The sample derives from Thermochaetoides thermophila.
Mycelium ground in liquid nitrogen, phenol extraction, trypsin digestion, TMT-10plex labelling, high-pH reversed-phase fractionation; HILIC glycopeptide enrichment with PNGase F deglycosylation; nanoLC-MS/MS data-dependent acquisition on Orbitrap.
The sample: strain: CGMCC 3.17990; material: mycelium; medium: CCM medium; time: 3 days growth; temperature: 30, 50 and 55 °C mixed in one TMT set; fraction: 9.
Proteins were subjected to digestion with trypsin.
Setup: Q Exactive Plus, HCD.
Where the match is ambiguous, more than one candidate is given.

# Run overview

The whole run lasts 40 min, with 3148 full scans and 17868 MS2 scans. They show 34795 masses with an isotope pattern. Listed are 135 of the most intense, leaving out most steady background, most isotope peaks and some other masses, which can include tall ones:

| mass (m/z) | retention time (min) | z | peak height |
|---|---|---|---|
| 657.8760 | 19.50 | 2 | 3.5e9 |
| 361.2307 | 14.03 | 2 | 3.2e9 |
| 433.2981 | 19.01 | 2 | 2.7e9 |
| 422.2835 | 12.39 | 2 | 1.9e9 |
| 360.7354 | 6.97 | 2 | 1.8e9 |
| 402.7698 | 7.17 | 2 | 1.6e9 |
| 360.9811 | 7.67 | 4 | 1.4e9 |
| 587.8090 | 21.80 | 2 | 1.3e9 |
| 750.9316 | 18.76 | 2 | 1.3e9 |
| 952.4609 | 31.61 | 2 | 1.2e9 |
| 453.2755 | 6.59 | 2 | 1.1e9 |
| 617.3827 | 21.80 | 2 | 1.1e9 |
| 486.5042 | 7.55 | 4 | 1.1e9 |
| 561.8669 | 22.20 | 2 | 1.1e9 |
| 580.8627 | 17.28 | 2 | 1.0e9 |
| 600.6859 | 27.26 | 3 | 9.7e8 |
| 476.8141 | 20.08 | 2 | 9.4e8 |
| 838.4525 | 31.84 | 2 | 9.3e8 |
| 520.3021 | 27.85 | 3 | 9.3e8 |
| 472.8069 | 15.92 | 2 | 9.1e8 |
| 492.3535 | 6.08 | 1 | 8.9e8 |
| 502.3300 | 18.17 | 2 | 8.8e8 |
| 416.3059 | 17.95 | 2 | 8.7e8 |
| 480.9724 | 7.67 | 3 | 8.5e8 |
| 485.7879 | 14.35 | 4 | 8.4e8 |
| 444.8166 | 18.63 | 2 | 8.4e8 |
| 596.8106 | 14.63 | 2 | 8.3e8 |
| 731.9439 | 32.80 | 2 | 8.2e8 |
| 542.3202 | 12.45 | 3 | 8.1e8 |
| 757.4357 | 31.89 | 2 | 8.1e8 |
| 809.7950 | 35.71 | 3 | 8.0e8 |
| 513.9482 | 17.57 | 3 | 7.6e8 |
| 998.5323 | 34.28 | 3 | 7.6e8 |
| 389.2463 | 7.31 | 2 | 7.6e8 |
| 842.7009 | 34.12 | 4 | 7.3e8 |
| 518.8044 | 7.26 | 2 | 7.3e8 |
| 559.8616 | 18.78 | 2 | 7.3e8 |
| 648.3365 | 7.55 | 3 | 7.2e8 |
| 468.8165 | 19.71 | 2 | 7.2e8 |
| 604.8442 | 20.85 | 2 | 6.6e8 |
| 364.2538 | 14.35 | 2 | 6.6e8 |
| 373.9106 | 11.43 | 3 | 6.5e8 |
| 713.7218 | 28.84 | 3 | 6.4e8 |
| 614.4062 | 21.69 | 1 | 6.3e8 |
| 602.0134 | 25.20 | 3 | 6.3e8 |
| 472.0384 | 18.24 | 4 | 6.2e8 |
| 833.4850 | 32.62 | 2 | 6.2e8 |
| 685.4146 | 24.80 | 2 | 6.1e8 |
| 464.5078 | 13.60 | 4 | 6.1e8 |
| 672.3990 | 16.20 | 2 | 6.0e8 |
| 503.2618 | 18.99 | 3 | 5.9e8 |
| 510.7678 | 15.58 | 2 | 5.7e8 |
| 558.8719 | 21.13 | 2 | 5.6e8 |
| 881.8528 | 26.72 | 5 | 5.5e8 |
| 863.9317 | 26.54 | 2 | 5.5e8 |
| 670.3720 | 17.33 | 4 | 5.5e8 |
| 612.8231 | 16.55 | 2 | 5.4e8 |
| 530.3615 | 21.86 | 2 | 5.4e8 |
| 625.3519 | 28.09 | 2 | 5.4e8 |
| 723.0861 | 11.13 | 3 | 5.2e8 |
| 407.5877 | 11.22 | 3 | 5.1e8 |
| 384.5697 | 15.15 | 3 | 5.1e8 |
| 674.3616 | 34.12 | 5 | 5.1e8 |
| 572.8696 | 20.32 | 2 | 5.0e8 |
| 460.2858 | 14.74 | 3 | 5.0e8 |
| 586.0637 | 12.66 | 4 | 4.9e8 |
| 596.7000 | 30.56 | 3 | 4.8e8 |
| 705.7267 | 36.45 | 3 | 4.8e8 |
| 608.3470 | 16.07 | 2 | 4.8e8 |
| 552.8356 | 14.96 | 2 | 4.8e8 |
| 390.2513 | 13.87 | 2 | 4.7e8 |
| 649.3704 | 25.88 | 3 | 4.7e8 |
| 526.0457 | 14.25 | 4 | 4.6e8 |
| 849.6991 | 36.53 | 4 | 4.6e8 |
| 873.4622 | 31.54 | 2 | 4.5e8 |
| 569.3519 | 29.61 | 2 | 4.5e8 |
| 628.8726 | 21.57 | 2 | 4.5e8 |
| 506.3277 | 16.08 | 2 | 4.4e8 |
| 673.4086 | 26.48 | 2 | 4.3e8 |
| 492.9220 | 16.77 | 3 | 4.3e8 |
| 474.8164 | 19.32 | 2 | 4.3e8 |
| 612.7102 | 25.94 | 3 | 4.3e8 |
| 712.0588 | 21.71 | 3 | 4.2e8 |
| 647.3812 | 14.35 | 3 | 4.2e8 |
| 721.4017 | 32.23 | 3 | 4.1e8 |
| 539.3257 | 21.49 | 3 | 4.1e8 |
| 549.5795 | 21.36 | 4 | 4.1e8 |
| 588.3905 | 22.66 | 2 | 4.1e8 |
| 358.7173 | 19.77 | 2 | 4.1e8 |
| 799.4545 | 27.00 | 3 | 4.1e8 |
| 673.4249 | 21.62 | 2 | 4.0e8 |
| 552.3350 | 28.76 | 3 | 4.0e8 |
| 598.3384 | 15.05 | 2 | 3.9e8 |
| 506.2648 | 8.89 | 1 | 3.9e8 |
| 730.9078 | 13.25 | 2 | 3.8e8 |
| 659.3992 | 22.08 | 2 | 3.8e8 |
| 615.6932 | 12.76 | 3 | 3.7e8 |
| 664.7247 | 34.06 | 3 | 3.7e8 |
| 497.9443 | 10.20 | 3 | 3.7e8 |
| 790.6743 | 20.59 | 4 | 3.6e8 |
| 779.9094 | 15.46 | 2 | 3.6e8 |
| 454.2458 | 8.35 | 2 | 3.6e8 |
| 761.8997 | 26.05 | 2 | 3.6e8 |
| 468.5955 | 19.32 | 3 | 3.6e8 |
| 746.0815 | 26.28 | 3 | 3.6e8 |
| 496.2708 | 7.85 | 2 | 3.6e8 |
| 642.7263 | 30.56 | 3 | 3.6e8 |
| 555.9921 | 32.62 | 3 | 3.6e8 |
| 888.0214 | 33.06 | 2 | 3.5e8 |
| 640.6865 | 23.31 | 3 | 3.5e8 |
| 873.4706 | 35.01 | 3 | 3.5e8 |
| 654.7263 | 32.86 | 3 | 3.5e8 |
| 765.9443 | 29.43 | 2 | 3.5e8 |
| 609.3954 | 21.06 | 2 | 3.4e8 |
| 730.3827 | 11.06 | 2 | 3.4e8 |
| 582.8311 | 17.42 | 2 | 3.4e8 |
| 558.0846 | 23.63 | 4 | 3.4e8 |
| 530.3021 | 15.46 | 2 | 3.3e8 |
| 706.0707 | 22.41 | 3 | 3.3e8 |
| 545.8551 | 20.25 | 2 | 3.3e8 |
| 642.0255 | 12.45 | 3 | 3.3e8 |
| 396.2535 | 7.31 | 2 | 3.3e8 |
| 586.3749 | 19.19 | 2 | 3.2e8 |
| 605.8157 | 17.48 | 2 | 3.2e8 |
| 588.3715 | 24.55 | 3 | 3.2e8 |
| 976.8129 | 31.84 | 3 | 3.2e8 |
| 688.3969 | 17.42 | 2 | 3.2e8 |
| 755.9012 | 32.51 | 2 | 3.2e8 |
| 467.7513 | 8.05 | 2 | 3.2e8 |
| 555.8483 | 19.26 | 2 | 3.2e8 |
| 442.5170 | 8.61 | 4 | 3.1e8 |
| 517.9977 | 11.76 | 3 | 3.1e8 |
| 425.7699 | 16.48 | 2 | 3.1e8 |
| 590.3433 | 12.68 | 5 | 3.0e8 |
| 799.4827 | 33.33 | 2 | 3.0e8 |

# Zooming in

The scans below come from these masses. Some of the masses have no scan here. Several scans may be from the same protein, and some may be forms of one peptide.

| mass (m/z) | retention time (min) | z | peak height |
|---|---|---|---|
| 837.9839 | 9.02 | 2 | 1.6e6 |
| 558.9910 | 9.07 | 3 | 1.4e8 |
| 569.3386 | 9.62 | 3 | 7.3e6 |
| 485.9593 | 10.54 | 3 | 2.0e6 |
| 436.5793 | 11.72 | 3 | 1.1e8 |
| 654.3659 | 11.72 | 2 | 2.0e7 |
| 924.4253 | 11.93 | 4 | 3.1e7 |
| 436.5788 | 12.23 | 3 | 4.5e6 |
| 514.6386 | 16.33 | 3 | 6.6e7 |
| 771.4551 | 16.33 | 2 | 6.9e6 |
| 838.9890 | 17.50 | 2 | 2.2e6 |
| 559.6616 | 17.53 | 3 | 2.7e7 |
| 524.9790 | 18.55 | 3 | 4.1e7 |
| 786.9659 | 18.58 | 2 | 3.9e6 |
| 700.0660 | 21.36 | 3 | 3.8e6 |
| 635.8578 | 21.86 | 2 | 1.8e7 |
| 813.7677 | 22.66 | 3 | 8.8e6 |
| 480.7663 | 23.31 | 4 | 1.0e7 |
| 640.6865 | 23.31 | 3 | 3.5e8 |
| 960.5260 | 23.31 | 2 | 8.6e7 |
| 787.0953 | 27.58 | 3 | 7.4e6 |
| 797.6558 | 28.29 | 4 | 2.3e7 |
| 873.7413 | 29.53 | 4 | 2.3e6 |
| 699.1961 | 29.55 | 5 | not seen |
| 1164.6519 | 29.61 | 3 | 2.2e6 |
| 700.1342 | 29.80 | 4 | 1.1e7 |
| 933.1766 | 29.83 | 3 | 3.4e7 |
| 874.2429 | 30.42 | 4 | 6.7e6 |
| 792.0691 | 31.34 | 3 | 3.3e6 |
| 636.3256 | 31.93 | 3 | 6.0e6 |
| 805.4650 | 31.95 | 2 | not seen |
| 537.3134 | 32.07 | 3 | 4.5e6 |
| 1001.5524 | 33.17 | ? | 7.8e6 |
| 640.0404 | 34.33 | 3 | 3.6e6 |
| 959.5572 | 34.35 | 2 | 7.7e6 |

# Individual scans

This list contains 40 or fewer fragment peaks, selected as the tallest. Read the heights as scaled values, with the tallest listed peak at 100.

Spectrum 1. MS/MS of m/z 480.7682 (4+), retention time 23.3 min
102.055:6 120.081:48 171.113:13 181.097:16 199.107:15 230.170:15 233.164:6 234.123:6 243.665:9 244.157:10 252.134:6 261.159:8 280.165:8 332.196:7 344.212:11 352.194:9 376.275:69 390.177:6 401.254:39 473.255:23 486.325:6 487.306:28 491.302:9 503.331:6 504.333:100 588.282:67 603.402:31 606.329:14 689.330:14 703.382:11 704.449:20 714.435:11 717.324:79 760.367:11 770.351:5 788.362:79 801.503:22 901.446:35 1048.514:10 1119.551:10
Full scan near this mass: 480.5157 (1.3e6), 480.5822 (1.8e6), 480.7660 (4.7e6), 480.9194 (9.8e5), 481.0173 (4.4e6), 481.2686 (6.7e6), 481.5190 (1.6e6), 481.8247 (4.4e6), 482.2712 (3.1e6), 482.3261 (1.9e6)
Labelled peaks: Imm-E = 102.055, Imm-F = 120.081, int. PT-28 = 171.113, int. PT-18 = 181.097, int. PT = 199.107, whole tag = 230.170, int. LF-28 = 233.164, y2-17(2+) = 244.157, int. LF = 261.159, int. ALF = 332.196, b1 = 344.212, y1 = 376.275, y5(2+) = 401.254, b2 = 473.255, y2-18 = 486.325, y2-17 = 487.306, y2 = 504.333, b3 = 588.282, y3 = 603.402, a4 = 689.330, y4 = 704.449, b4 = 717.324, a5 = 760.367, b5-18 = 770.351, b5 = 788.362, y5 = 801.503, b6 = 901.446, b7 = 1048.514, b8 = 1119.551
Proposed peptide: (+229.16)-NEDEALFAPTVQK(+229.16)
Probability: 99%
Protein: Hyaluronan/mRNA-binding protein domain-containing protein (CTHT_0022330, G0S428, Chaetomium thermophilum)

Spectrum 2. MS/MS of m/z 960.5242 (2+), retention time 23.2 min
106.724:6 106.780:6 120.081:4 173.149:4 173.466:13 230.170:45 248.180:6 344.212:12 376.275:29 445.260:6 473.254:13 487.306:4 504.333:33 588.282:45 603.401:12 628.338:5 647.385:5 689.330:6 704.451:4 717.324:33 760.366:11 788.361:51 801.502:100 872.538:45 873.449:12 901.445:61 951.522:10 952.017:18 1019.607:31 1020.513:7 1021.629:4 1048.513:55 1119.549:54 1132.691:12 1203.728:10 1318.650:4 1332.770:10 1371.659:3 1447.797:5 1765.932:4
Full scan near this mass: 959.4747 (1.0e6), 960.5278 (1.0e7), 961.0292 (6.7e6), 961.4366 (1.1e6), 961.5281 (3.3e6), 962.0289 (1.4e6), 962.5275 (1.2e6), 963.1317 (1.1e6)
The same neutral mass as scan 1, in a different charge state and at about the same time. Shared peaks include that scan's b6, b7, b8, y1, y2, y3, y4 and y5.
Labelled peaks: Imm-F = 120.081, whole tag = 230.170, b1 = 344.212, y1 = 376.275, a2 = 445.260, b2 = 473.254, y2-17 = 487.306, y2 = 504.333, b3 = 588.282, y3 = 603.401, a4 = 689.330, y4 = 704.451, b4 = 717.324, a5 = 760.366, b5 = 788.361, y5 = 801.502, y6 = 872.538, a6 = 873.449, b6 = 901.445, parent-18(2+) = 951.522, parent-17(2+) = 952.017, y7 = 1019.607, a7 = 1020.513, b7 = 1048.513, b8 = 1119.549, y8 = 1132.691, y9 = 1203.728, y10 = 1332.770, y11 = 1447.797
Proposed peptide: (+229.16)-NEDEALFAPTVQK(+229.16)
Probability: 99%
Protein: Hyaluronan/mRNA-binding protein domain-containing protein (CTHT_0022330, G0S428, Chaetomium thermophilum)

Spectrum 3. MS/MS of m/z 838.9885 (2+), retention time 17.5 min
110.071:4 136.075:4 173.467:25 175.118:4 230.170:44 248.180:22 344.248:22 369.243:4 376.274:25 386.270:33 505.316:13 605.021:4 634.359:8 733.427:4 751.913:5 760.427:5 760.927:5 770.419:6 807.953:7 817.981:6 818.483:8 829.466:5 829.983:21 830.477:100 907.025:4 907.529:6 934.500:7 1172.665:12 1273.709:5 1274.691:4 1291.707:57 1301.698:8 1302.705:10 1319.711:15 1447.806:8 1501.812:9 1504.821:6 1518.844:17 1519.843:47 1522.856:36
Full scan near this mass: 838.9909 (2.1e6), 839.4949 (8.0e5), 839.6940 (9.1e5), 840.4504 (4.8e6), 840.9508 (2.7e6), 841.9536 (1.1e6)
Labelled peaks: whole tag = 230.170, y1 = 376.274, b1 = 386.270, y2 = 505.316, y3 = 634.359, y4 = 733.427, y5-18 = 829.466, parent-18(2+) = 829.983, parent-17(2+) = 830.477, y6 = 934.500, b8 = 1172.665, a9 = 1273.709, y9 = 1291.707, b9 = 1301.698, b9 M+1 = 1302.705
Proposed peptide: (+229.16)-RPFLSNVEEK(+229.16)
Probability: 99%
Protein: Dolichyl-diphosphooligosaccharide--protein glycosyltransferase subunit WBP1 (CTHT_0008130, G0RZZ1, Chaetomium thermophilum)

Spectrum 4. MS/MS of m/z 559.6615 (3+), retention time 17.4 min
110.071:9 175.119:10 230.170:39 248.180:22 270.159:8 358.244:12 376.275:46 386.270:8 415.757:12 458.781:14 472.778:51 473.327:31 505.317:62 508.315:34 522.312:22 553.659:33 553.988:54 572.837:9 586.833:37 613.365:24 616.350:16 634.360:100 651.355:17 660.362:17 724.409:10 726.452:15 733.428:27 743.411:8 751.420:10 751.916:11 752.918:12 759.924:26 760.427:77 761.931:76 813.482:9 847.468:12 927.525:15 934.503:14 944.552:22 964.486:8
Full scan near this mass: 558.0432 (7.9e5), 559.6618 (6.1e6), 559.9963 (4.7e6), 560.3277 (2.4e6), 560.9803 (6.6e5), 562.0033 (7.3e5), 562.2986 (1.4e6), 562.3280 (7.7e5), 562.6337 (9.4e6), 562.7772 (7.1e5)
The same neutral mass as scan 3, in a different charge state and at about the same time. The peaks in common include that scan's b1, y1, y2, y3, y4 and y6.
Labelled peaks: whole tag = 230.170, y1 = 376.275, b1 = 386.270, b5(2+) = 415.757, b6(2+) = 472.778, y2 = 505.317, b7(2+) = 522.312, parent-18(3+) = 553.659, parent-17(3+) = 553.988, b8(2+) = 586.833, b3-17 = 613.365, y3-18 = 616.350, y3 = 634.360, b9(2+) = 651.355, b4-17 = 726.452, y4 = 733.428, b5-17 = 813.482, y5 = 847.468, b6-17 = 927.525, y6 = 934.503, b6 = 944.552
Proposed peptide: (+229.16)-RPFLSNVEEK(+229.16)
Probability: 99%
Protein: Dolichyl-diphosphooligosaccharide--protein glycosyltransferase subunit WBP1 (CTHT_0008130, G0RZZ1, Chaetomium thermophilum)

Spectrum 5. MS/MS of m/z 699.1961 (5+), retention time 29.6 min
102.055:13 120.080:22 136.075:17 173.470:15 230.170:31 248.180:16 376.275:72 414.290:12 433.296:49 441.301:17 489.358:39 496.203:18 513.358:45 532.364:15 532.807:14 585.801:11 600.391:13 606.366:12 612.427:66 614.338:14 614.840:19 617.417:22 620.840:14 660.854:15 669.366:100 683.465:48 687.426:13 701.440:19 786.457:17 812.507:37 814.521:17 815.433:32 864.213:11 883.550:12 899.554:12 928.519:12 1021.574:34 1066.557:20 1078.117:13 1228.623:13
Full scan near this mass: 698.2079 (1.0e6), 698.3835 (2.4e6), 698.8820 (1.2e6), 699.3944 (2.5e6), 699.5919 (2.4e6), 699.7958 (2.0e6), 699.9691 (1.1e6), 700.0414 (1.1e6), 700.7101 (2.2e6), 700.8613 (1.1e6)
Labelled peaks: Imm-E = 102.055, whole tag = 230.170, y1 = 376.275, b2 = 414.290, y2 = 489.358, int. PPDEG = 496.203, b3 = 513.358, y3-17 = 600.391, b4 = 612.427, y3 = 617.417, y9(2+) = 620.840, y10-17(2+) = 660.854, y10(2+) = 669.366, b5 = 683.465, int. DITK(+229.16) = 687.426, int. TK(+229.16)LE = 701.440, b6 = 812.507, y6 = 899.554, b15(2+) = 1021.574, b16(2+) = 1078.117, b10 = 1228.623
Proposed peptide: (+229.16)-IAVVAEEGDDITK(+229.16)LEIPPDEGPQQLK(+229.16)
Probability: 99%
Protein: Pyruvate dehydrogenase complex protein X component, mitochondrial (CTHT_0025050, G0S5Q0, Chaetomium thermophilum)

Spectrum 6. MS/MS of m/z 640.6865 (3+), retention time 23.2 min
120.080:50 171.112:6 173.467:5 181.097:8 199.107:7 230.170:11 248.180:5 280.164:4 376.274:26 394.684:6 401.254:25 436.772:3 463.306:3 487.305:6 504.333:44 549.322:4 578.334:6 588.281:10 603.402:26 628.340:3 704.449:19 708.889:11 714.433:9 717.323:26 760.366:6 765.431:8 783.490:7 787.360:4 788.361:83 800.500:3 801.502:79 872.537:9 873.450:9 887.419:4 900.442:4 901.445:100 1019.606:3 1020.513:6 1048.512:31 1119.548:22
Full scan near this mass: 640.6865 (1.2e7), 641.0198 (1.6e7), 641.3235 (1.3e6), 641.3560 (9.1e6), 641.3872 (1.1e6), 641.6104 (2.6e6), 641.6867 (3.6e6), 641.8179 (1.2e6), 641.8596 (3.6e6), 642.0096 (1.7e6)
The same neutral mass as scan 2, in a different charge state and at about the same time. Shared peaks include that scan's b8, y1, y2, y3, y4, y5, y6 and y7.
Labelled peaks: Imm-F = 120.080, int. PT-28 = 171.112, int. PT-18 = 181.097, int. PT = 199.107, whole tag = 230.170, y1 = 376.274, y5(2+) = 401.254, y6(2+) = 436.772, y2-17 = 487.305, y2 = 504.333, b3 = 588.281, y3 = 603.402, y4 = 704.449, b4 = 717.323, a5 = 760.366, y5-18 = 783.490, b5 = 788.361, y5 = 801.502, y6 = 872.537, a6 = 873.450, b6 = 901.445, y7 = 1019.606, a7 = 1020.513, b7 = 1048.512, b8 = 1119.548
Proposed peptide: (+229.16)-NEDEALFAPTVQK(+229.16)
Probability: 99%
Protein: Hyaluronan/mRNA-binding protein domain-containing protein (CTHT_0022330, G0S428, Chaetomium thermophilum)

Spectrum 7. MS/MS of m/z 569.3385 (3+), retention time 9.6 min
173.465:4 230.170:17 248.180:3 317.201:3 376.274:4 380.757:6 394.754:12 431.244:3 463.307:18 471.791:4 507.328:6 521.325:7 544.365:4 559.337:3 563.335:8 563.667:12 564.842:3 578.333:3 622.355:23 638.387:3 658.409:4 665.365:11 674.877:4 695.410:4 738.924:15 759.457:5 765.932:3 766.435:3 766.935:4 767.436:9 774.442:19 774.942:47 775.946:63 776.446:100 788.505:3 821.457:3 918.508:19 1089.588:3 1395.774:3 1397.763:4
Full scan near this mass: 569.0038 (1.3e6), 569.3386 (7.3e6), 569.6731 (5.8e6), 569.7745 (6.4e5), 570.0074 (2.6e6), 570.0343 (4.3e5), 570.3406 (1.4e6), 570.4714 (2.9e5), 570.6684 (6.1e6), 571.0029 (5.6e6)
Labelled peaks: whole tag = 230.170, b1 = 317.201, y1 = 376.274, b3(2+) = 394.754, b2 = 431.244, y2 = 463.307, b5(2+) = 471.791, b6(2+) = 521.325, parent-18(3+) = 563.335, parent-17(3+) = 563.667, b7(2+) = 564.842, y3 = 578.333, b8(2+) = 622.355, y8(2+) = 638.387, y4 = 665.365, y9(2+) = 695.410, b3 = 788.505, y6 = 821.457, y7 = 918.508
Proposed peptide: (+229.16)-SNK(+229.16)PGVSDSK(+229.16)
Probability: 99%
Protein: Calcineurin-like phosphoesterase domain-containing protein (CTHT_0068210, G0SH04, Chaetomium thermophilum)

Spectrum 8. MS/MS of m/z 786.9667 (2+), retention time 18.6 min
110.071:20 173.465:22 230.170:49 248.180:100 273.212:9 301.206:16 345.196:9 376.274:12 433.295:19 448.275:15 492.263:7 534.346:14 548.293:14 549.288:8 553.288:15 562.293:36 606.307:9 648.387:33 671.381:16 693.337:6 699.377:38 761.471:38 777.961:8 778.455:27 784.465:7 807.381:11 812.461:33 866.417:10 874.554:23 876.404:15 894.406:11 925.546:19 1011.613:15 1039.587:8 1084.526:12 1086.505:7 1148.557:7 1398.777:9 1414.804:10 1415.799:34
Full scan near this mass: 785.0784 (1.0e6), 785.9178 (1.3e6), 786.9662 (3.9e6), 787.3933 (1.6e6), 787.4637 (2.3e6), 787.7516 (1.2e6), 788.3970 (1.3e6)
Labelled peaks: Imm-H = 110.071, whole tag = 230.170, a1 = 273.212, b1 = 301.206, y1 = 376.274, y2 = 433.295, b2 = 448.275, y3 = 534.346, y4 = 648.387, a4 = 671.381, b4 = 699.377, y5 = 761.471, parent-18(2+) = 777.961, parent-17(2+) = 778.455, a5 = 784.465, b5 = 812.461, y6 = 874.554, b6 = 925.546, y7 = 1011.613, b7 = 1039.587
Proposed peptide: (+229.16)-AFNHLINTGK(+229.16)
Probability: 99%
Protein: Putative voltage-gated protein (CTHT_0063760, G0SEH4, Chaetomium thermophilum)

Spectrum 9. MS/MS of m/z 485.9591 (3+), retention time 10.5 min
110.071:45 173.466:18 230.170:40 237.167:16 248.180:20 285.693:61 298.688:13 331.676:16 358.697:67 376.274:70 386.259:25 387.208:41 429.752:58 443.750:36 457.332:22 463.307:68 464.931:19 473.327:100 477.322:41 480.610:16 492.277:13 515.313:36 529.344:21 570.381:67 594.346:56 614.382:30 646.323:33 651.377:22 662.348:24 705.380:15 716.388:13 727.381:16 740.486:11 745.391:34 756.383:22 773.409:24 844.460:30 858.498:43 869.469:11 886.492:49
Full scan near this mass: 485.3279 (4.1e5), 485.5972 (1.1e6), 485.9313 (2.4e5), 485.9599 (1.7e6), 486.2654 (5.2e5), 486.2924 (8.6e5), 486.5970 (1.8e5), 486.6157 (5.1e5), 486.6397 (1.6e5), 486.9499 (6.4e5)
Labelled peaks: whole tag = 230.170, y2(2+) = 237.167, y3(2+) = 285.693, b4(2+) = 358.697, y1 = 376.274, b5(2+) = 387.208, b6(2+) = 443.750, y2 = 473.327, b7(2+) = 492.277, y3 = 570.381, b4 = 716.388, y5 = 740.486, b5-17 = 756.383, b5 = 773.409, a6 = 858.498, b6-17 = 869.469, b6 = 886.492
Proposed peptide: (+229.16)-RNTDGLPPK(+229.16)
Probability: 85%
Protein: Hyaluronan/mRNA-binding protein domain-containing protein (CTHT_0022330, G0S428, Chaetomium thermophilum)

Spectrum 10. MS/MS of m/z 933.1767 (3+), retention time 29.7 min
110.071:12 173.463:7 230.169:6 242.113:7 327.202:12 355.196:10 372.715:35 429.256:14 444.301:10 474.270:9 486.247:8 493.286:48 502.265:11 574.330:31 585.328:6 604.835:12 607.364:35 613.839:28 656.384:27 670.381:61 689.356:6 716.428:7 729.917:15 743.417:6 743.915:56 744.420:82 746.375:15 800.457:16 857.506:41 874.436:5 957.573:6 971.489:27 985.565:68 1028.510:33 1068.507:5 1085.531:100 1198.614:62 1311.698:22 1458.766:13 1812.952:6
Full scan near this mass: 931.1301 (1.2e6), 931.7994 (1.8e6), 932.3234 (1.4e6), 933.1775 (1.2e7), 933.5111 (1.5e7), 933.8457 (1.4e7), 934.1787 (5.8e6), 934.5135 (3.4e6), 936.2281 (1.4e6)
Labelled peaks: Imm-H = 110.071, whole tag = 230.169, int. PSG = 242.113, int. PSGL = 355.196, b4(2+) = 372.715, b5(2+) = 429.256, b2 = 444.301, y10(2+) = 486.247, b6(2+) = 493.286, int. PSGLF = 502.265, y6 = 574.330, b8(2+) = 585.328, b9-18(2+) = 604.835, b3 = 607.364, b9(2+) = 613.839, b10(2+) = 670.381, y7 = 689.356, a4 = 716.428, b11(2+) = 743.915, b4 = 744.420, y8 = 746.375, b12(2+) = 800.457, b5 = 857.506, y9 = 874.436, a6 = 957.573, y10 = 971.489, b6 = 985.565, y11 = 1028.510, y12-17 = 1068.507, y12 = 1085.531, y13 = 1198.614, y14 = 1311.698, y15 = 1458.766, y19 = 1812.952
Proposed peptide: (+229.16)-TIYHIQPSGLFIIGGPQGDAGLTGR
Probability: 99%
Protein: S-adenosylmethionine synthase (CTHT_0009260, G0S098, Chaetomium thermophilum)

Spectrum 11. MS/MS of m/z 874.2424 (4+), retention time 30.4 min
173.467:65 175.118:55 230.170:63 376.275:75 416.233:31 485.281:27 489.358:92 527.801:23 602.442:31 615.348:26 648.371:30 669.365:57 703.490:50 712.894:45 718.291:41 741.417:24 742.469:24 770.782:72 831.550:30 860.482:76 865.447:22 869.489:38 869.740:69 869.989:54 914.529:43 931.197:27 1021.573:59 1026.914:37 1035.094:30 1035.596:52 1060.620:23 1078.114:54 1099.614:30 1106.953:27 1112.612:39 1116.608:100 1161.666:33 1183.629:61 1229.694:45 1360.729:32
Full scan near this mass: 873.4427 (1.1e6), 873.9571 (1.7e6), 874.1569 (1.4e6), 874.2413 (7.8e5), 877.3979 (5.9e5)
Labelled peaks: whole tag = 230.170, y1 = 376.275, y2 = 489.358, y10(2+) = 669.365, parent-17(4+) = 869.489, parent-17(4+) M+1 = 869.740, parent-17(4+) M+2 = 869.989, b15(2+) = 1021.573, b16(2+) = 1078.114
Proposed peptide: (+229.16)-IAVVAEEGDDITK(+229.16)LEIPPDEGPQQLK(+229.16) via the M+2 peak
Probability: 55%
Protein: Pyruvate dehydrogenase complex protein X component, mitochondrial (CTHT_0025050, G0S5Q0, Chaetomium thermophilum), if the peptide is right

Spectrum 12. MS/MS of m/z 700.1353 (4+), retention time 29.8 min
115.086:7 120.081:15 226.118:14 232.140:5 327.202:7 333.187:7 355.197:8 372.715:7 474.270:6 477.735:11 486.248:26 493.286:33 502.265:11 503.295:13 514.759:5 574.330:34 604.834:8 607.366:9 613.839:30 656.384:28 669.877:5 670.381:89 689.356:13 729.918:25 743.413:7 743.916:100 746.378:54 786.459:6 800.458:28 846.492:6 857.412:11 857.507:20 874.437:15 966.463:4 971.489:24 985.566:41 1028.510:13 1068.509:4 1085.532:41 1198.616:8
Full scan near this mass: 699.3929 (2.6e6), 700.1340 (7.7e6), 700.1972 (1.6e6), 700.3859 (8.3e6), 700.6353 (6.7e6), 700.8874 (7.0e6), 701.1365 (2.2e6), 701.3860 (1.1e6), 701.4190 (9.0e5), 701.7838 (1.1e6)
The same neutral mass as scan 10, at another charge and at about the same time. Recurring here: that scan's y7, y8, y9, y10, y10(2+), y11, y12 and y13.
Labelled peaks: Imm-F = 120.081, int. QP = 226.118, y2 = 232.140, y3 = 333.187, int. PSGL = 355.197, b4(2+) = 372.715, y10-17(2+) = 477.735, y10(2+) = 486.248, b6(2+) = 493.286, int. PSGLF = 502.265, y5 = 503.295, y11(2+) = 514.759, y6 = 574.330, b9-18(2+) = 604.834, b3 = 607.366, b9(2+) = 613.839, b10(2+) = 670.381, y7 = 689.356, b11(2+) = 743.916, y8 = 746.378, b12(2+) = 800.458, y9-17 = 857.412, b5 = 857.507, y9 = 874.437, y10 = 971.489, b6 = 985.566, y11 = 1028.510, y12-17 = 1068.509, y12 = 1085.532, y13 = 1198.616
Proposed peptide: (+229.16)-TIYHIQPSGLFIIGGPQGDAGLTGR
Probability: 99%
Protein: S-adenosylmethionine synthase (CTHT_0009260, G0S098, Chaetomium thermophilum)

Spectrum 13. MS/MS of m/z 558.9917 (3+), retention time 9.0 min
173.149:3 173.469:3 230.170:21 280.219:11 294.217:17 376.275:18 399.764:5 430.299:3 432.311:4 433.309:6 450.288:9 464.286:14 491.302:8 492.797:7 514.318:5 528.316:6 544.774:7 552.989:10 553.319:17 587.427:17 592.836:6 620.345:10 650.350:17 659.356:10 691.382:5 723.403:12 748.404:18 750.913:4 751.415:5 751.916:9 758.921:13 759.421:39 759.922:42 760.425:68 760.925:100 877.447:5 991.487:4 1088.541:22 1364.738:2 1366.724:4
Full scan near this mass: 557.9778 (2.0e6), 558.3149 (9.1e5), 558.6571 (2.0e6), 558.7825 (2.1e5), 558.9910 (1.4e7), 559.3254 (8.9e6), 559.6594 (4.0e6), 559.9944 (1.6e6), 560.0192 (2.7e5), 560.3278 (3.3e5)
Labelled peaks: whole tag = 230.170, b1(2+) = 294.217, y1 = 376.275, b3(2+) = 399.764, b4(2+) = 464.286, y2 = 491.302, b5(2+) = 492.797, b6(2+) = 528.316, y8(2+) = 544.774, parent-18(3+) = 552.989, parent-17(3+) = 553.319, b1 = 587.427, b7(2+) = 592.836, y3 = 620.345, b8(2+) = 650.350, y4 = 691.382, y5 = 748.404, y6 = 877.447, y7 = 991.487, y8 = 1088.541
Proposed peptide: (+229.16)-K(+229.16)PNEGAEDK(+229.16)
Probability: 99%
Protein: Hyaluronan/mRNA-binding protein domain-containing protein (CTHT_0022330, G0S428, Chaetomium thermophilum)

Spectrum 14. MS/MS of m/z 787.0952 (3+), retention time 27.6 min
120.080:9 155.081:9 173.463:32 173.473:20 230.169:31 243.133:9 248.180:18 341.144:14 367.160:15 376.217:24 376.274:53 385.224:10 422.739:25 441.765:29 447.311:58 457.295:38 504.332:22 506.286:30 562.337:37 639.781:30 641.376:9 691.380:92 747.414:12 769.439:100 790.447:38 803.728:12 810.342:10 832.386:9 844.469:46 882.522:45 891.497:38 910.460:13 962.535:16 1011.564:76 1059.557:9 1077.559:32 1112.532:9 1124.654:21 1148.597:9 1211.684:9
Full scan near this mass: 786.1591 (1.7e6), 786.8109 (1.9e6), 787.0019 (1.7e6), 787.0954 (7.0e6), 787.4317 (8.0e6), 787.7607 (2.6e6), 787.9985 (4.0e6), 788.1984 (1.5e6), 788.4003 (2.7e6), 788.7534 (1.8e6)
Labelled peaks: whole tag = 230.169, int. IE = 243.133, y1 = 376.274, y2 = 447.311, b2 = 457.295, y3 = 562.337, b4 = 641.376, y4 = 691.380, b5 = 769.439, y5 = 790.447, b6 = 882.522, y6 = 891.497, y7 = 962.535, b7 = 1011.564, y8-18 = 1059.557, y8 = 1077.559, b8 = 1124.654, y9 = 1148.597, b9 = 1211.684
Proposed peptide: (+229.16)-NLPSQIELSADATVEDAK(+229.16)
Probability: 99%
Protein: very-long-chain enoyl-CoA reductase (CTHT_0001860, G0RZ65, Chaetomium thermophilum)

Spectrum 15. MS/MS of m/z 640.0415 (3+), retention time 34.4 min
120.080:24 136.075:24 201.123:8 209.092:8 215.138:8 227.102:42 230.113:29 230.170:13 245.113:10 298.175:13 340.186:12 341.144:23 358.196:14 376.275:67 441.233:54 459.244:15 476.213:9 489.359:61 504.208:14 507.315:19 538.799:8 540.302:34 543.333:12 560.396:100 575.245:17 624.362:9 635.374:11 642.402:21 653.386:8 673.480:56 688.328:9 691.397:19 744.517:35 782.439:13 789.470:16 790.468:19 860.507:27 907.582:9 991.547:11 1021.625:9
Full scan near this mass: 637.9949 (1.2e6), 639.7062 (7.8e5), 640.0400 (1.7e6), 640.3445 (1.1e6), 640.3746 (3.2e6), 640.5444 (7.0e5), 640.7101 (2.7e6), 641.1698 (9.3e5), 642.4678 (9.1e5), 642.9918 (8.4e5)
Labelled peaks: Imm-Y = 136.075, int. TV = 201.123, int. TL = 215.138, b2-18 = 227.102, whole tag = 230.170, b2 = 245.113, b3-18 = 340.186, int. PEN = 341.144, b3 = 358.196, y1 = 376.275, b4-18 = 441.233, b4 = 459.244, y2 = 489.359, int. PENY = 504.208, b5-18 = 540.302, y3 = 560.396, int. PENYA = 575.245, y9(2+) = 624.362, b6-18 = 653.386, y4 = 673.480, int. PENYAI = 688.328, y5 = 744.517, y6 = 907.582, y7 = 1021.625
Proposed peptide: (+42.01)-TTLTVLPENYAIALK(+229.16)
Probability: 99%
Protein: Glutamyl-tRNA synthetase-like protein (CTHT_0065880, G0SGD0, Chaetomium thermophilum)

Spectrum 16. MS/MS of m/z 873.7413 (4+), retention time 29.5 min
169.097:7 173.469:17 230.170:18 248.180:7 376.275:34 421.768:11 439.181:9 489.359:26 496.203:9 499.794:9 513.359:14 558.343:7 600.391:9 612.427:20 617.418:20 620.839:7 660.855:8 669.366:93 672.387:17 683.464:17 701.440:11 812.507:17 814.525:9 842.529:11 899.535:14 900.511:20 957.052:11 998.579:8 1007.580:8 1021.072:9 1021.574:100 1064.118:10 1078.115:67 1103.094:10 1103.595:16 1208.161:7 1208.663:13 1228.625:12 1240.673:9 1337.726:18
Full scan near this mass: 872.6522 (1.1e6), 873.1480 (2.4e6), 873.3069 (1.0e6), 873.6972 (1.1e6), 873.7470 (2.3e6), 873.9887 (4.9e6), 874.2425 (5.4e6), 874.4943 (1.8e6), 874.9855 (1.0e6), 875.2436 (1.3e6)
The same neutral mass as scan 5, in a different charge state and at about the same time. Shared peaks include that scan's b10, b15(2+), b16(2+), y1, y2, y3, y9(2+) and y10(2+).
Labelled peaks: whole tag = 230.170, y1 = 376.275, y5(2+) = 421.768, int. PPDE = 439.181, y2 = 489.359, int. PPDEG = 496.203, b3 = 513.359, y3-17 = 600.391, b4 = 612.427, y3 = 617.418, y9(2+) = 620.839, y10-17(2+) = 660.855, y10(2+) = 669.366, b5 = 683.464, int. TK(+229.16)LE = 701.440, b6 = 812.507, y5 = 842.529, b13(2+) = 900.511, b14(2+) = 957.052, b8 = 998.579, b15(2+) = 1021.574, b16(2+) = 1078.115, b10 = 1228.625, y9 = 1240.673, y10 = 1337.726
Proposed peptide: (+229.16)-IAVVAEEGDDITK(+229.16)LEIPPDEGPQQLK(+229.16)
Probability: 99%
Protein: Pyruvate dehydrogenase complex protein X component, mitochondrial (CTHT_0025050, G0S5Q0, Chaetomium thermophilum)

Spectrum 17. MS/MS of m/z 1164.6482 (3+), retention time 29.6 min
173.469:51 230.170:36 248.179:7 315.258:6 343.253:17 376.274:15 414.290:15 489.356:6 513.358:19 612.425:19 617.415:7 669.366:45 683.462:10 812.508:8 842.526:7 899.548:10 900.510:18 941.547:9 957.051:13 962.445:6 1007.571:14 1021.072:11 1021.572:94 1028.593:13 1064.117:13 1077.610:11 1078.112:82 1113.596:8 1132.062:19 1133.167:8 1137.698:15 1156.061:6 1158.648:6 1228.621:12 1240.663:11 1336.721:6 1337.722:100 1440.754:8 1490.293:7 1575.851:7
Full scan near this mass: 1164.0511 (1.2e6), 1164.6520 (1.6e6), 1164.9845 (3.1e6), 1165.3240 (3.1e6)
The same neutral mass as scan 16, in a different charge state and at about the same time. Shared peaks include scan 16's b16(2+), y1, y2, y3, y5, y9, y10 and y10(2+).
Labelled peaks: whole tag = 230.170, a1 = 315.258, b1 = 343.253, y1 = 376.274, b2 = 414.290, y2 = 489.356, b3 = 513.358, b4 = 612.425, y3 = 617.415, y10(2+) = 669.366, b5 = 683.462, b6 = 812.508, y5 = 842.526, y6 = 899.548, b13(2+) = 900.510, b7 = 941.547, b14(2+) = 957.051, b15(2+) = 1021.572, y7 = 1028.593, b16(2+) = 1078.112, b9 = 1113.596, parent-18(3+) = 1158.648, b10 = 1228.621, y9 = 1240.663, y10 = 1337.722, y22(2+) = 1440.754, y23(2+) = 1490.293
Proposed peptide: (+229.16)-IAVVAEEGDDITK(+229.16)LEIPPDEGPQQLK(+229.16)
Probability: 99%
Protein: Pyruvate dehydrogenase complex protein X component, mitochondrial (CTHT_0025050, G0S5Q0, Chaetomium thermophilum)

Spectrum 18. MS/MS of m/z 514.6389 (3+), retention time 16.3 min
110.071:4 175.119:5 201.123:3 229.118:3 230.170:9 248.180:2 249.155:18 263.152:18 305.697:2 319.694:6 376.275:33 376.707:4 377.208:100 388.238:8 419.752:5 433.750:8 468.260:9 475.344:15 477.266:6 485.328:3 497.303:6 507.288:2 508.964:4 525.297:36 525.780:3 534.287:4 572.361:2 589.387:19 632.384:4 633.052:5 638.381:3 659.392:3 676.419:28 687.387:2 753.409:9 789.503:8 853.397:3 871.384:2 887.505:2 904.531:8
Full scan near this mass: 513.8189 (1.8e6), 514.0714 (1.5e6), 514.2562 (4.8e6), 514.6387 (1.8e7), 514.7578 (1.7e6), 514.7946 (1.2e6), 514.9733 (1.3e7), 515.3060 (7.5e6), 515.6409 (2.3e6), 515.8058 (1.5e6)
Labelled peaks: Imm-H = 110.071, int. LS = 201.123, int. LD = 229.118, whole tag = 230.170, b3(2+) = 263.152, b4(2+) = 319.694, y1 = 376.275, b5(2+) = 377.208, b2 = 388.238, b6(2+) = 433.750, b7-18(2+) = 468.260, y2 = 475.344, b7(2+) = 477.266, a3 = 497.303, b3-18 = 507.288, parent-17(3+) = 508.964, b3 = 525.297, b8(2+) = 534.287, y3-17 = 572.361, y3 = 589.387, b4 = 638.381, y4-17 = 659.392, y4 = 676.419, b5 = 753.409, y5 = 789.503, y6-17 = 887.505, y6 = 904.531
Proposed peptide: (+229.16)-ASHLDLSNVK(+229.16)
Probability: 99%
Protein: Pyruvate dehydrogenase complex protein X component, mitochondrial (CTHT_0025050, G0S5Q0, Chaetomium thermophilum)

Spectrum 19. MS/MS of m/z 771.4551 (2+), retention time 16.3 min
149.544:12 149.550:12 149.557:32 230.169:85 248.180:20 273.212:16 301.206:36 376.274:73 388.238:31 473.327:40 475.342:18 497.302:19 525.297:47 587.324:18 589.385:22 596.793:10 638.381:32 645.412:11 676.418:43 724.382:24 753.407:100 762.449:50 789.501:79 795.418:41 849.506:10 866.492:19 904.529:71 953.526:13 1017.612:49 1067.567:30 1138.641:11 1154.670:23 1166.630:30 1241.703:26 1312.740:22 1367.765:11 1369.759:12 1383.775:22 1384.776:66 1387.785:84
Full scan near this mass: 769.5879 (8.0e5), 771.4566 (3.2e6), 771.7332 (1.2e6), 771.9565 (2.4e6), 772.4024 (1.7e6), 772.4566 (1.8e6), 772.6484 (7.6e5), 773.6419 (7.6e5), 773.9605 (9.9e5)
The same neutral mass as scan 18, at another charge and at about the same time. Recurring here: that scan's b4, b5, y1, y2, y3, y4, y5 and y6.
Labelled peaks: whole tag = 230.169, a1 = 273.212, b1 = 301.206, y1 = 376.274, b2 = 388.238, y2 = 475.342, a3 = 497.302, b3 = 525.297, y3 = 589.385, b4 = 638.381, y4 = 676.418, b5 = 753.407, parent-18(2+) = 762.449, y5 = 789.501, b6 = 866.492, y6 = 904.529, b7 = 953.526, y7 = 1017.612, b8 = 1067.567, a9 = 1138.641, y8 = 1154.670, b9 = 1166.630, y9 = 1241.703
Proposed peptide: (+229.16)-ASHLDLSNVK(+229.16)
Probability: 99%
Protein: Pyruvate dehydrogenase complex protein X component, mitochondrial (CTHT_0025050, G0S5Q0, Chaetomium thermophilum)

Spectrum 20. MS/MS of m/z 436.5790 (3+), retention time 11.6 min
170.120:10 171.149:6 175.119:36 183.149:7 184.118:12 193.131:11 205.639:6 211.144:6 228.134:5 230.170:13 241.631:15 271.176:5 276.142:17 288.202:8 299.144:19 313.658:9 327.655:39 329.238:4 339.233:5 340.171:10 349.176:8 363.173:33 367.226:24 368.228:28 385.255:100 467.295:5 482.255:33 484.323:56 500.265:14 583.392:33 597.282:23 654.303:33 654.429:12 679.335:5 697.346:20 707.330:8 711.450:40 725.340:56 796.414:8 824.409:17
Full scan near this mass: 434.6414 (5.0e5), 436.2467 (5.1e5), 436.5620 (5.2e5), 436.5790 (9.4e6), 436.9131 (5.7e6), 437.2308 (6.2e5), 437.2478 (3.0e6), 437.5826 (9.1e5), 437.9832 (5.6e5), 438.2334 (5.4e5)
Labelled peaks: y1 = 175.119, int. PL-28 = 183.149, b1(2+) = 184.118, y3(2+) = 193.131, int. PL = 211.144, int. GAV = 228.134, whole tag = 230.170, b2(2+) = 241.631, y2-17 = 271.176, y2 = 288.202, b3(2+) = 299.144, b4(2+) = 327.655, a1 = 339.233, b5(2+) = 363.173, b1 = 367.226, y3-17 = 368.228, y3 = 385.255, y4-17 = 467.295, b2 = 482.255, y4 = 484.323, y5 = 583.392, b3 = 597.282, b4 = 654.303, y6 = 654.429, a5 = 697.346, b5-18 = 707.330, y7 = 711.450, b5 = 725.340, a6 = 796.414, b6 = 824.409
Proposed peptide: (+229.16)-HDN(+0.98)GAVVPLR
Probability: 99%
Protein: S-adenosylmethionine synthase (CTHT_0009260, G0S098, Chaetomium thermophilum)

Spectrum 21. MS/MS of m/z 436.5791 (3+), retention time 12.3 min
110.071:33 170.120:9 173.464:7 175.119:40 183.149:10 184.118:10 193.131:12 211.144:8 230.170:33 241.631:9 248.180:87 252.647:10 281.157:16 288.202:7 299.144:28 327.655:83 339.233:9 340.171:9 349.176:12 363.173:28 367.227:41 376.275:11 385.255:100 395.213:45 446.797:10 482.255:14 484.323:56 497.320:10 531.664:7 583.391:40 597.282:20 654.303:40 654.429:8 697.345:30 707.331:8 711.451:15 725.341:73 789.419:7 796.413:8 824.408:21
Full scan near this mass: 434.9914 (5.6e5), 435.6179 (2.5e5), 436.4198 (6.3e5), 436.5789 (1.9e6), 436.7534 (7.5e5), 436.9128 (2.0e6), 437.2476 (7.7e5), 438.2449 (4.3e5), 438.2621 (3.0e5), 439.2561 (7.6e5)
Same precursor as scan 20. Shared peaks include that scan's y1, y2, y3, y3(2+), y4, y5, y6 and y7.
Labelled peaks: Imm-H = 110.071, y1 = 175.119, int. PL-28 = 183.149, b1(2+) = 184.118, y3(2+) = 193.131, int. PL = 211.144, whole tag = 230.170, b2(2+) = 241.631, y2 = 288.202, b3(2+) = 299.144, b4(2+) = 327.655, a1 = 339.233, b5(2+) = 363.173, b1 = 367.227, y3 = 385.255, b2 = 482.255, y4 = 484.323, y5 = 583.391, b3 = 597.282, b4 = 654.303, y6 = 654.429, a5 = 697.345, b5-18 = 707.331, y7 = 711.451, b5 = 725.341, a6 = 796.413, b6 = 824.408
Proposed peptide: (+229.16)-HDN(+0.98)GAVVPLR
Probability: 99%
Protein: S-adenosylmethionine synthase (CTHT_0009260, G0S098, Chaetomium thermophilum)

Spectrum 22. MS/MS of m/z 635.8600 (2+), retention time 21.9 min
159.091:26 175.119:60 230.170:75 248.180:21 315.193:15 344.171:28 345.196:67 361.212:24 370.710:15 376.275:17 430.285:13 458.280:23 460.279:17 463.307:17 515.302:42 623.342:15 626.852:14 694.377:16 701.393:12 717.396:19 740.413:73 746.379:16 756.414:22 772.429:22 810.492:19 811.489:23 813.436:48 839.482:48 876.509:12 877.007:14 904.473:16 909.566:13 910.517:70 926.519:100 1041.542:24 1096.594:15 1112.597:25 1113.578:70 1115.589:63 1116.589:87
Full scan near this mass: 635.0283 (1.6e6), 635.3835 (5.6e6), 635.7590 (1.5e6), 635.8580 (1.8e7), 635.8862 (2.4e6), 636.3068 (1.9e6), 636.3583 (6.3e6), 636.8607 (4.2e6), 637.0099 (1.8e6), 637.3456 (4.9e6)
Labelled peaks: Imm-W = 159.091, y1 = 175.119, whole tag = 230.170, y2-17 = 344.171, b1 = 345.196, a2 = 430.285, b2 = 458.280, b3 = 515.302, parent-18(2+) = 626.852, b5 = 740.413, y6 = 756.414, a6 = 811.489, y7 = 813.436, b6 = 839.482, b7 = 910.517, y8 = 926.519, b8 = 1096.594
Proposed peptide: (+229.16)-DLGPQVAWR
Probability: 99%
Protein: very-long-chain enoyl-CoA reductase (CTHT_0001860, G0RZ65, Chaetomium thermophilum)

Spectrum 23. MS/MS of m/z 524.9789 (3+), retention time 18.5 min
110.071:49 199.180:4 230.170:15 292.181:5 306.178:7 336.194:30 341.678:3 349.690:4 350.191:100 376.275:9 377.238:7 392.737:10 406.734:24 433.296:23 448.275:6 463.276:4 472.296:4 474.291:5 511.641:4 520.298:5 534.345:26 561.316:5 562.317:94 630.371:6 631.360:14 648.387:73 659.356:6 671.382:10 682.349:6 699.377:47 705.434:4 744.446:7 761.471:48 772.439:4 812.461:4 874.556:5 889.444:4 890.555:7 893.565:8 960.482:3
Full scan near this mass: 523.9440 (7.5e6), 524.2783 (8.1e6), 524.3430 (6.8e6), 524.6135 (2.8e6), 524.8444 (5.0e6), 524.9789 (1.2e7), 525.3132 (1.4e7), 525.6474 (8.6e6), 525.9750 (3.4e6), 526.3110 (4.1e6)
The same neutral mass as scan 8, in a different charge state and at about the same time. Recurring here: that scan's b4, b5, y1, y2, y3, y4, y5 and y6.
Labelled peaks: Imm-H = 110.071, whole tag = 230.170, b4-17(2+) = 341.678, b4(2+) = 350.191, y1 = 376.275, b5(2+) = 406.734, y2 = 433.296, b2 = 448.275, b6(2+) = 463.276, b7(2+) = 520.298, y3 = 534.345, b3 = 562.317, y4-18 = 630.371, y4-17 = 631.360, y4 = 648.387, a4 = 671.382, b4-17 = 682.349, b4 = 699.377, y5-17 = 744.446, y5 = 761.471, b5 = 812.461, y6 = 874.556
Proposed peptide: (+229.16)-AFNHLINTGK(+229.16)
Probability: 98%
Protein: Putative voltage-gated protein (CTHT_0063760, G0SEH4, Chaetomium thermophilum)

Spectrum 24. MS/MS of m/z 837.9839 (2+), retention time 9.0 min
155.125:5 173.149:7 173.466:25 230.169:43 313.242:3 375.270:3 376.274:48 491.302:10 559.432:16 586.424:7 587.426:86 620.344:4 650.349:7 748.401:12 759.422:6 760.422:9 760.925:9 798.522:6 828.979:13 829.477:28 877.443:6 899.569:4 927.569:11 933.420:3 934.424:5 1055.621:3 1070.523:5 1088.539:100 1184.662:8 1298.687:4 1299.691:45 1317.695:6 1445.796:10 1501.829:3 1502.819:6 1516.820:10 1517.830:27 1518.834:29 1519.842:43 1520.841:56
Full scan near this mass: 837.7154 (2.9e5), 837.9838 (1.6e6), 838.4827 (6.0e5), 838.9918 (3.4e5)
Same neutral mass as scan 13, in a different charge state and at about the same time. The peaks in common include scan 13's b1, b8(2+), y1, y2, y3, y5, y6 and y8.
Labelled peaks: whole tag = 230.169, y1 = 376.274, y2 = 491.302, a1 = 559.432, b1 = 587.426, y3 = 620.344, b8(2+) = 650.349, y5 = 748.401, b3 = 798.522, parent-18(2+) = 828.979, parent-17(2+) = 829.477, y6 = 877.443, a4 = 899.569, b4 = 927.569, b6 = 1055.621, y8-18 = 1070.523, y8 = 1088.539, b7 = 1184.662, b8 = 1299.691
Proposed peptide: (+229.16)-K(+229.16)PNEGAEDK(+229.16)
Probability: 99%
Protein: Hyaluronan/mRNA-binding protein domain-containing protein (CTHT_0022330, G0S428, Chaetomium thermophilum)

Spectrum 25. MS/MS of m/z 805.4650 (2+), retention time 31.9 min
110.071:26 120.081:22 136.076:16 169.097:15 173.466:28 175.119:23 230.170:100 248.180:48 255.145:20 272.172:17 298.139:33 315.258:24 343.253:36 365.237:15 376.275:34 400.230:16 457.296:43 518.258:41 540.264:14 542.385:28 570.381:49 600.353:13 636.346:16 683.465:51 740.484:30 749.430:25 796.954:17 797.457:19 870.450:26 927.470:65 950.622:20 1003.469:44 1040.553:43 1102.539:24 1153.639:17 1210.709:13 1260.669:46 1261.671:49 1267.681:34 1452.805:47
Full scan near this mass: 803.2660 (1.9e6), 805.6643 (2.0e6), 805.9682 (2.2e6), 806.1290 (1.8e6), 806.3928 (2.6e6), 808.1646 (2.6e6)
Labelled peaks: y1 = 175.119, whole tag = 230.170, y2-17 = 255.145, y2 = 272.172, a1 = 315.258, b1 = 343.253, y3 = 400.230, b2 = 457.296, a3 = 542.385, b3 = 570.381, b4 = 683.465, b5 = 740.484, parent-17(2+) = 796.954, parent-17(2+) M+1 = 797.457, y7 = 870.450, y8 = 927.470, b7 = 950.622, y9 = 1040.553, y10 = 1153.639, b9 = 1210.709, y11 = 1267.681
Proposed peptide: (+229.16)-LNLIGPLMEQPR
Probability: 99%
Protein: Putative voltage-gated protein (CTHT_0063760, G0SEH4, Chaetomium thermophilum)

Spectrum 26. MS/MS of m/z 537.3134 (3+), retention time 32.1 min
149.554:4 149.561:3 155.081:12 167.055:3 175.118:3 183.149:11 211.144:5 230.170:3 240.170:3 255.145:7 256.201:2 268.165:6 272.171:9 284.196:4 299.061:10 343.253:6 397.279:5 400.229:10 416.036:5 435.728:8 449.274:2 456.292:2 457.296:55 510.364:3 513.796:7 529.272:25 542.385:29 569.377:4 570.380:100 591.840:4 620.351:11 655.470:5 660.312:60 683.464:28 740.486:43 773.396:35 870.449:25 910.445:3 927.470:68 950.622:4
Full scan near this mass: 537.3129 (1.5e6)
The same neutral mass as scan 25, in a different charge state and at about the same time. Recurring here: that scan's b4, b5, b7, y1, y2, y3, y7 and y8.
Labelled peaks: int. GP = 155.081, y1 = 175.118, int. PL-28 = 183.149, int. PL = 211.144, whole tag = 230.170, y2-17 = 255.145, int. IGP = 268.165, y2 = 272.171, int. LIG = 284.196, b1 = 343.253, y3 = 400.229, y7(2+) = 435.728, b2 = 457.296, y4 = 529.272, a3 = 542.385, b3 = 570.380, a4 = 655.470, y5 = 660.312, b4 = 683.464, b5 = 740.486, y6 = 773.396, y7 = 870.449, y8-17 = 910.445, y8 = 927.470, b7 = 950.622
Proposed peptide: (+229.16)-LNLIGPLMEQPR
Probability: 99%
Protein: Putative voltage-gated protein (CTHT_0063760, G0SEH4, Chaetomium thermophilum)

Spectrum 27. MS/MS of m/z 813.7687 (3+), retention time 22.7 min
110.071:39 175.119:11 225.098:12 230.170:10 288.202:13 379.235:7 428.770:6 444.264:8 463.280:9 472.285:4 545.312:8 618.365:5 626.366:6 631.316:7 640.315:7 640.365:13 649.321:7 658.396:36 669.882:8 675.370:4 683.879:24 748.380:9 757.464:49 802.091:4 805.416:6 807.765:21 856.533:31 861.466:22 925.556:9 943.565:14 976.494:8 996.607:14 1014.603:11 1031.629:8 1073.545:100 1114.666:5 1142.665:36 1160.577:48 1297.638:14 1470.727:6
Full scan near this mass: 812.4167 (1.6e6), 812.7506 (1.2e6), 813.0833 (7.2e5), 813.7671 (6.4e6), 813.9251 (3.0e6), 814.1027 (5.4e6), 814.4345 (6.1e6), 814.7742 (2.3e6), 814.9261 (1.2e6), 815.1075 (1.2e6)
Labelled peaks: Imm-H = 110.071, y1 = 175.119, int. HS = 225.098, whole tag = 230.170, y2 = 288.202, b2 = 444.264, b3 = 545.312, y11-18(2+) = 640.315, b10(2+) = 640.365, y11(2+) = 649.321, b4 = 658.396, b11-17(2+) = 675.370, b11(2+) = 683.879, y6 = 748.380, b5 = 757.464, parent-18(3+) = 807.765, b6 = 856.533, y7 = 861.466, b7-18 = 925.556, b7 = 943.565, y8 = 976.494, b8 = 1014.603, y9 = 1073.545, a9 = 1114.666, b9 = 1142.665, y10 = 1160.577, y11 = 1297.638
Proposed peptide: (+229.16)-VDTIVVSAQHSPDITTEELR
Probability: 99%
Protein: S-adenosylmethionine synthase (CTHT_0009260, G0S098, Chaetomium thermophilum)

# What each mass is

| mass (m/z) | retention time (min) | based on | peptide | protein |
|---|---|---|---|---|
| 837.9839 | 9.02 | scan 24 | (+229.16)-K(+229.16)PNEGAEDK(+229.16) | Hyaluronan/mRNA-binding protein domain-containing protein (G0S428) |
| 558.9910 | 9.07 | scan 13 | (+229.16)-K(+229.16)PNEGAEDK(+229.16) | Hyaluronan/mRNA-binding protein domain-containing protein (G0S428) |
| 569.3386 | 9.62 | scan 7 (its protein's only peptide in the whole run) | (+229.16)-SNK(+229.16)PGVSDSK(+229.16) | Calcineurin-like phosphoesterase domain-containing protein (G0SH04) (rests on one peptide) |
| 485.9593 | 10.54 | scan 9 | (+229.16)-RNTDGLPPK(+229.16) | Hyaluronan/mRNA-binding protein domain-containing protein (G0S428) |
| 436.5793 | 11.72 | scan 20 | (+229.16)-HDN(+0.98)GAVVPLR | S-adenosylmethionine synthase (G0S098) |
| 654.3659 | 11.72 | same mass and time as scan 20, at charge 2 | (+229.16)-HDN(+0.98)GAVVPLR | S-adenosylmethionine synthase (G0S098) |
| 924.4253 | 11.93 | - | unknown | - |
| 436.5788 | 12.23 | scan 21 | (+229.16)-HDN(+0.98)GAVVPLR | S-adenosylmethionine synthase (G0S098) |
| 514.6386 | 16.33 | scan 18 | (+229.16)-ASHLDLSNVK(+229.16) | CTHT_0025050 |
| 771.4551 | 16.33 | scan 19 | (+229.16)-ASHLDLSNVK(+229.16) | CTHT_0025050 |
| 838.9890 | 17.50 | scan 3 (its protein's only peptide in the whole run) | (+229.16)-RPFLSNVEEK(+229.16) | Dolichyl-diphosphooligosaccharide--protein glycosyltransferase subunit WBP1 (G0RZZ1) (rests on one peptide) |
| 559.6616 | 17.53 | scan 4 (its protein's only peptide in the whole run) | (+229.16)-RPFLSNVEEK(+229.16) | Dolichyl-diphosphooligosaccharide--protein glycosyltransferase subunit WBP1 (G0RZZ1) (rests on one peptide) |
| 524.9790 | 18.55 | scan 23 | (+229.16)-AFNHLINTGK(+229.16) | Putative voltage-gated protein (G0SEH4) |
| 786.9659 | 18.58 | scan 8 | (+229.16)-AFNHLINTGK(+229.16) | Putative voltage-gated protein (G0SEH4) |
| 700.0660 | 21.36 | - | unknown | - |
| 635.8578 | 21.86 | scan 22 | (+229.16)-DLGPQVAWR | very-long-chain enoyl-CoA reductase (G0RZ65) |
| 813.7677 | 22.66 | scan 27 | (+229.16)-VDTIVVSAQHSPDITTEELR | S-adenosylmethionine synthase (G0S098) |
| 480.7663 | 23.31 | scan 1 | (+229.16)-NEDEALFAPTVQK(+229.16) | Hyaluronan/mRNA-binding protein domain-containing protein (G0S428) |
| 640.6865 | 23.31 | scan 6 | (+229.16)-NEDEALFAPTVQK(+229.16) | Hyaluronan/mRNA-binding protein domain-containing protein (G0S428) |
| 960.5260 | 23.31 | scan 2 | (+229.16)-NEDEALFAPTVQK(+229.16) | Hyaluronan/mRNA-binding protein domain-containing protein (G0S428) |
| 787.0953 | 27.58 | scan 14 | (+229.16)-NLPSQIELSADATVEDAK(+229.16) | very-long-chain enoyl-CoA reductase (G0RZ65) |
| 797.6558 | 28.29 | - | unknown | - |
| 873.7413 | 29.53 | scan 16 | (+229.16)-IAVVAEEGDDITK(+229.16)LEIPPDEGPQQLK(+229.16) | CTHT_0025050 |
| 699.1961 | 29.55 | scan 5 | (+229.16)-IAVVAEEGDDITK(+229.16)LEIPPDEGPQQLK(+229.16) | CTHT_0025050 |
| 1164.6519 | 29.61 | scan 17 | (+229.16)-IAVVAEEGDDITK(+229.16)LEIPPDEGPQQLK(+229.16) | CTHT_0025050 |
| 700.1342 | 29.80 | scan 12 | (+229.16)-TIYHIQPSGLFIIGGPQGDAGLTGR | S-adenosylmethionine synthase (G0S098) |
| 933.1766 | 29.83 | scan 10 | (+229.16)-TIYHIQPSGLFIIGGPQGDAGLTGR | S-adenosylmethionine synthase (G0S098) |
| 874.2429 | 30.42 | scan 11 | (+229.16)-IAVVAEEGDDITK(+229.16)LEIPPDEGPQQLK(+229.16) via the M+2 peak (uncertain) | CTHT_0025050, if the peptide is right |
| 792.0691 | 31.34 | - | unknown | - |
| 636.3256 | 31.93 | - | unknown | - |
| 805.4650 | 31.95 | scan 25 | (+229.16)-LNLIGPLMEQPR | Putative voltage-gated protein (G0SEH4) |
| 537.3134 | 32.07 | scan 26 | (+229.16)-LNLIGPLMEQPR | Putative voltage-gated protein (G0SEH4) |
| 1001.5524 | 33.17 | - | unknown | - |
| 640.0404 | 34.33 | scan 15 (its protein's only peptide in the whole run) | (+42.01)-TTLTVLPENYAIALK(+229.16) | Glutamyl-tRNA synthetase-like protein (G0SGD0) (rests on one peptide) |
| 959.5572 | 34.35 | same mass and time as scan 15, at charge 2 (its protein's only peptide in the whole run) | (+42.01)-TTLTVLPENYAIALK(+229.16) | Glutamyl-tRNA synthetase-like protein (G0SGD0) (rests on one peptide) |

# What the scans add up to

- Scans 1, 2, 6, 9, 13 and 24: 3 peptides of Hyaluronan/mRNA-binding protein domain-containing protein (CTHT_0022330, G0S428, Chaetomium thermophilum). These scans cover residues 37-45, 196-204 and 214-226 of its 302 residues.
- Scans 5, 16, 17, 18 and 19: 2 peptides of Pyruvate dehydrogenase complex protein X component, mitochondrial (CTHT_0025050, G0S5Q0, Chaetomium thermophilum). These scans cover residues 109-134 and 233-242 of its 442 residues. Scan 11 may belong here too.
- Scans 8, 23, 25 and 26: 2 peptides of Putative voltage-gated protein (CTHT_0063760, G0SEH4, Chaetomium thermophilum). These scans cover residues 149-158 and 182-193 of its 347 residues.
- Scans 10, 12, 20, 21 and 27: 3 peptides of S-adenosylmethionine synthase (CTHT_0009260, G0S098, Chaetomium thermophilum). These scans cover residues 193-222 and 243-267 of its 399 residues.
- Scans 14 and 22: 2 peptides of very-long-chain enoyl-CoA reductase (CTHT_0001860, G0RZ65, Chaetomium thermophilum). These scans cover residues 20-37 and 86-94 of its 316 residues.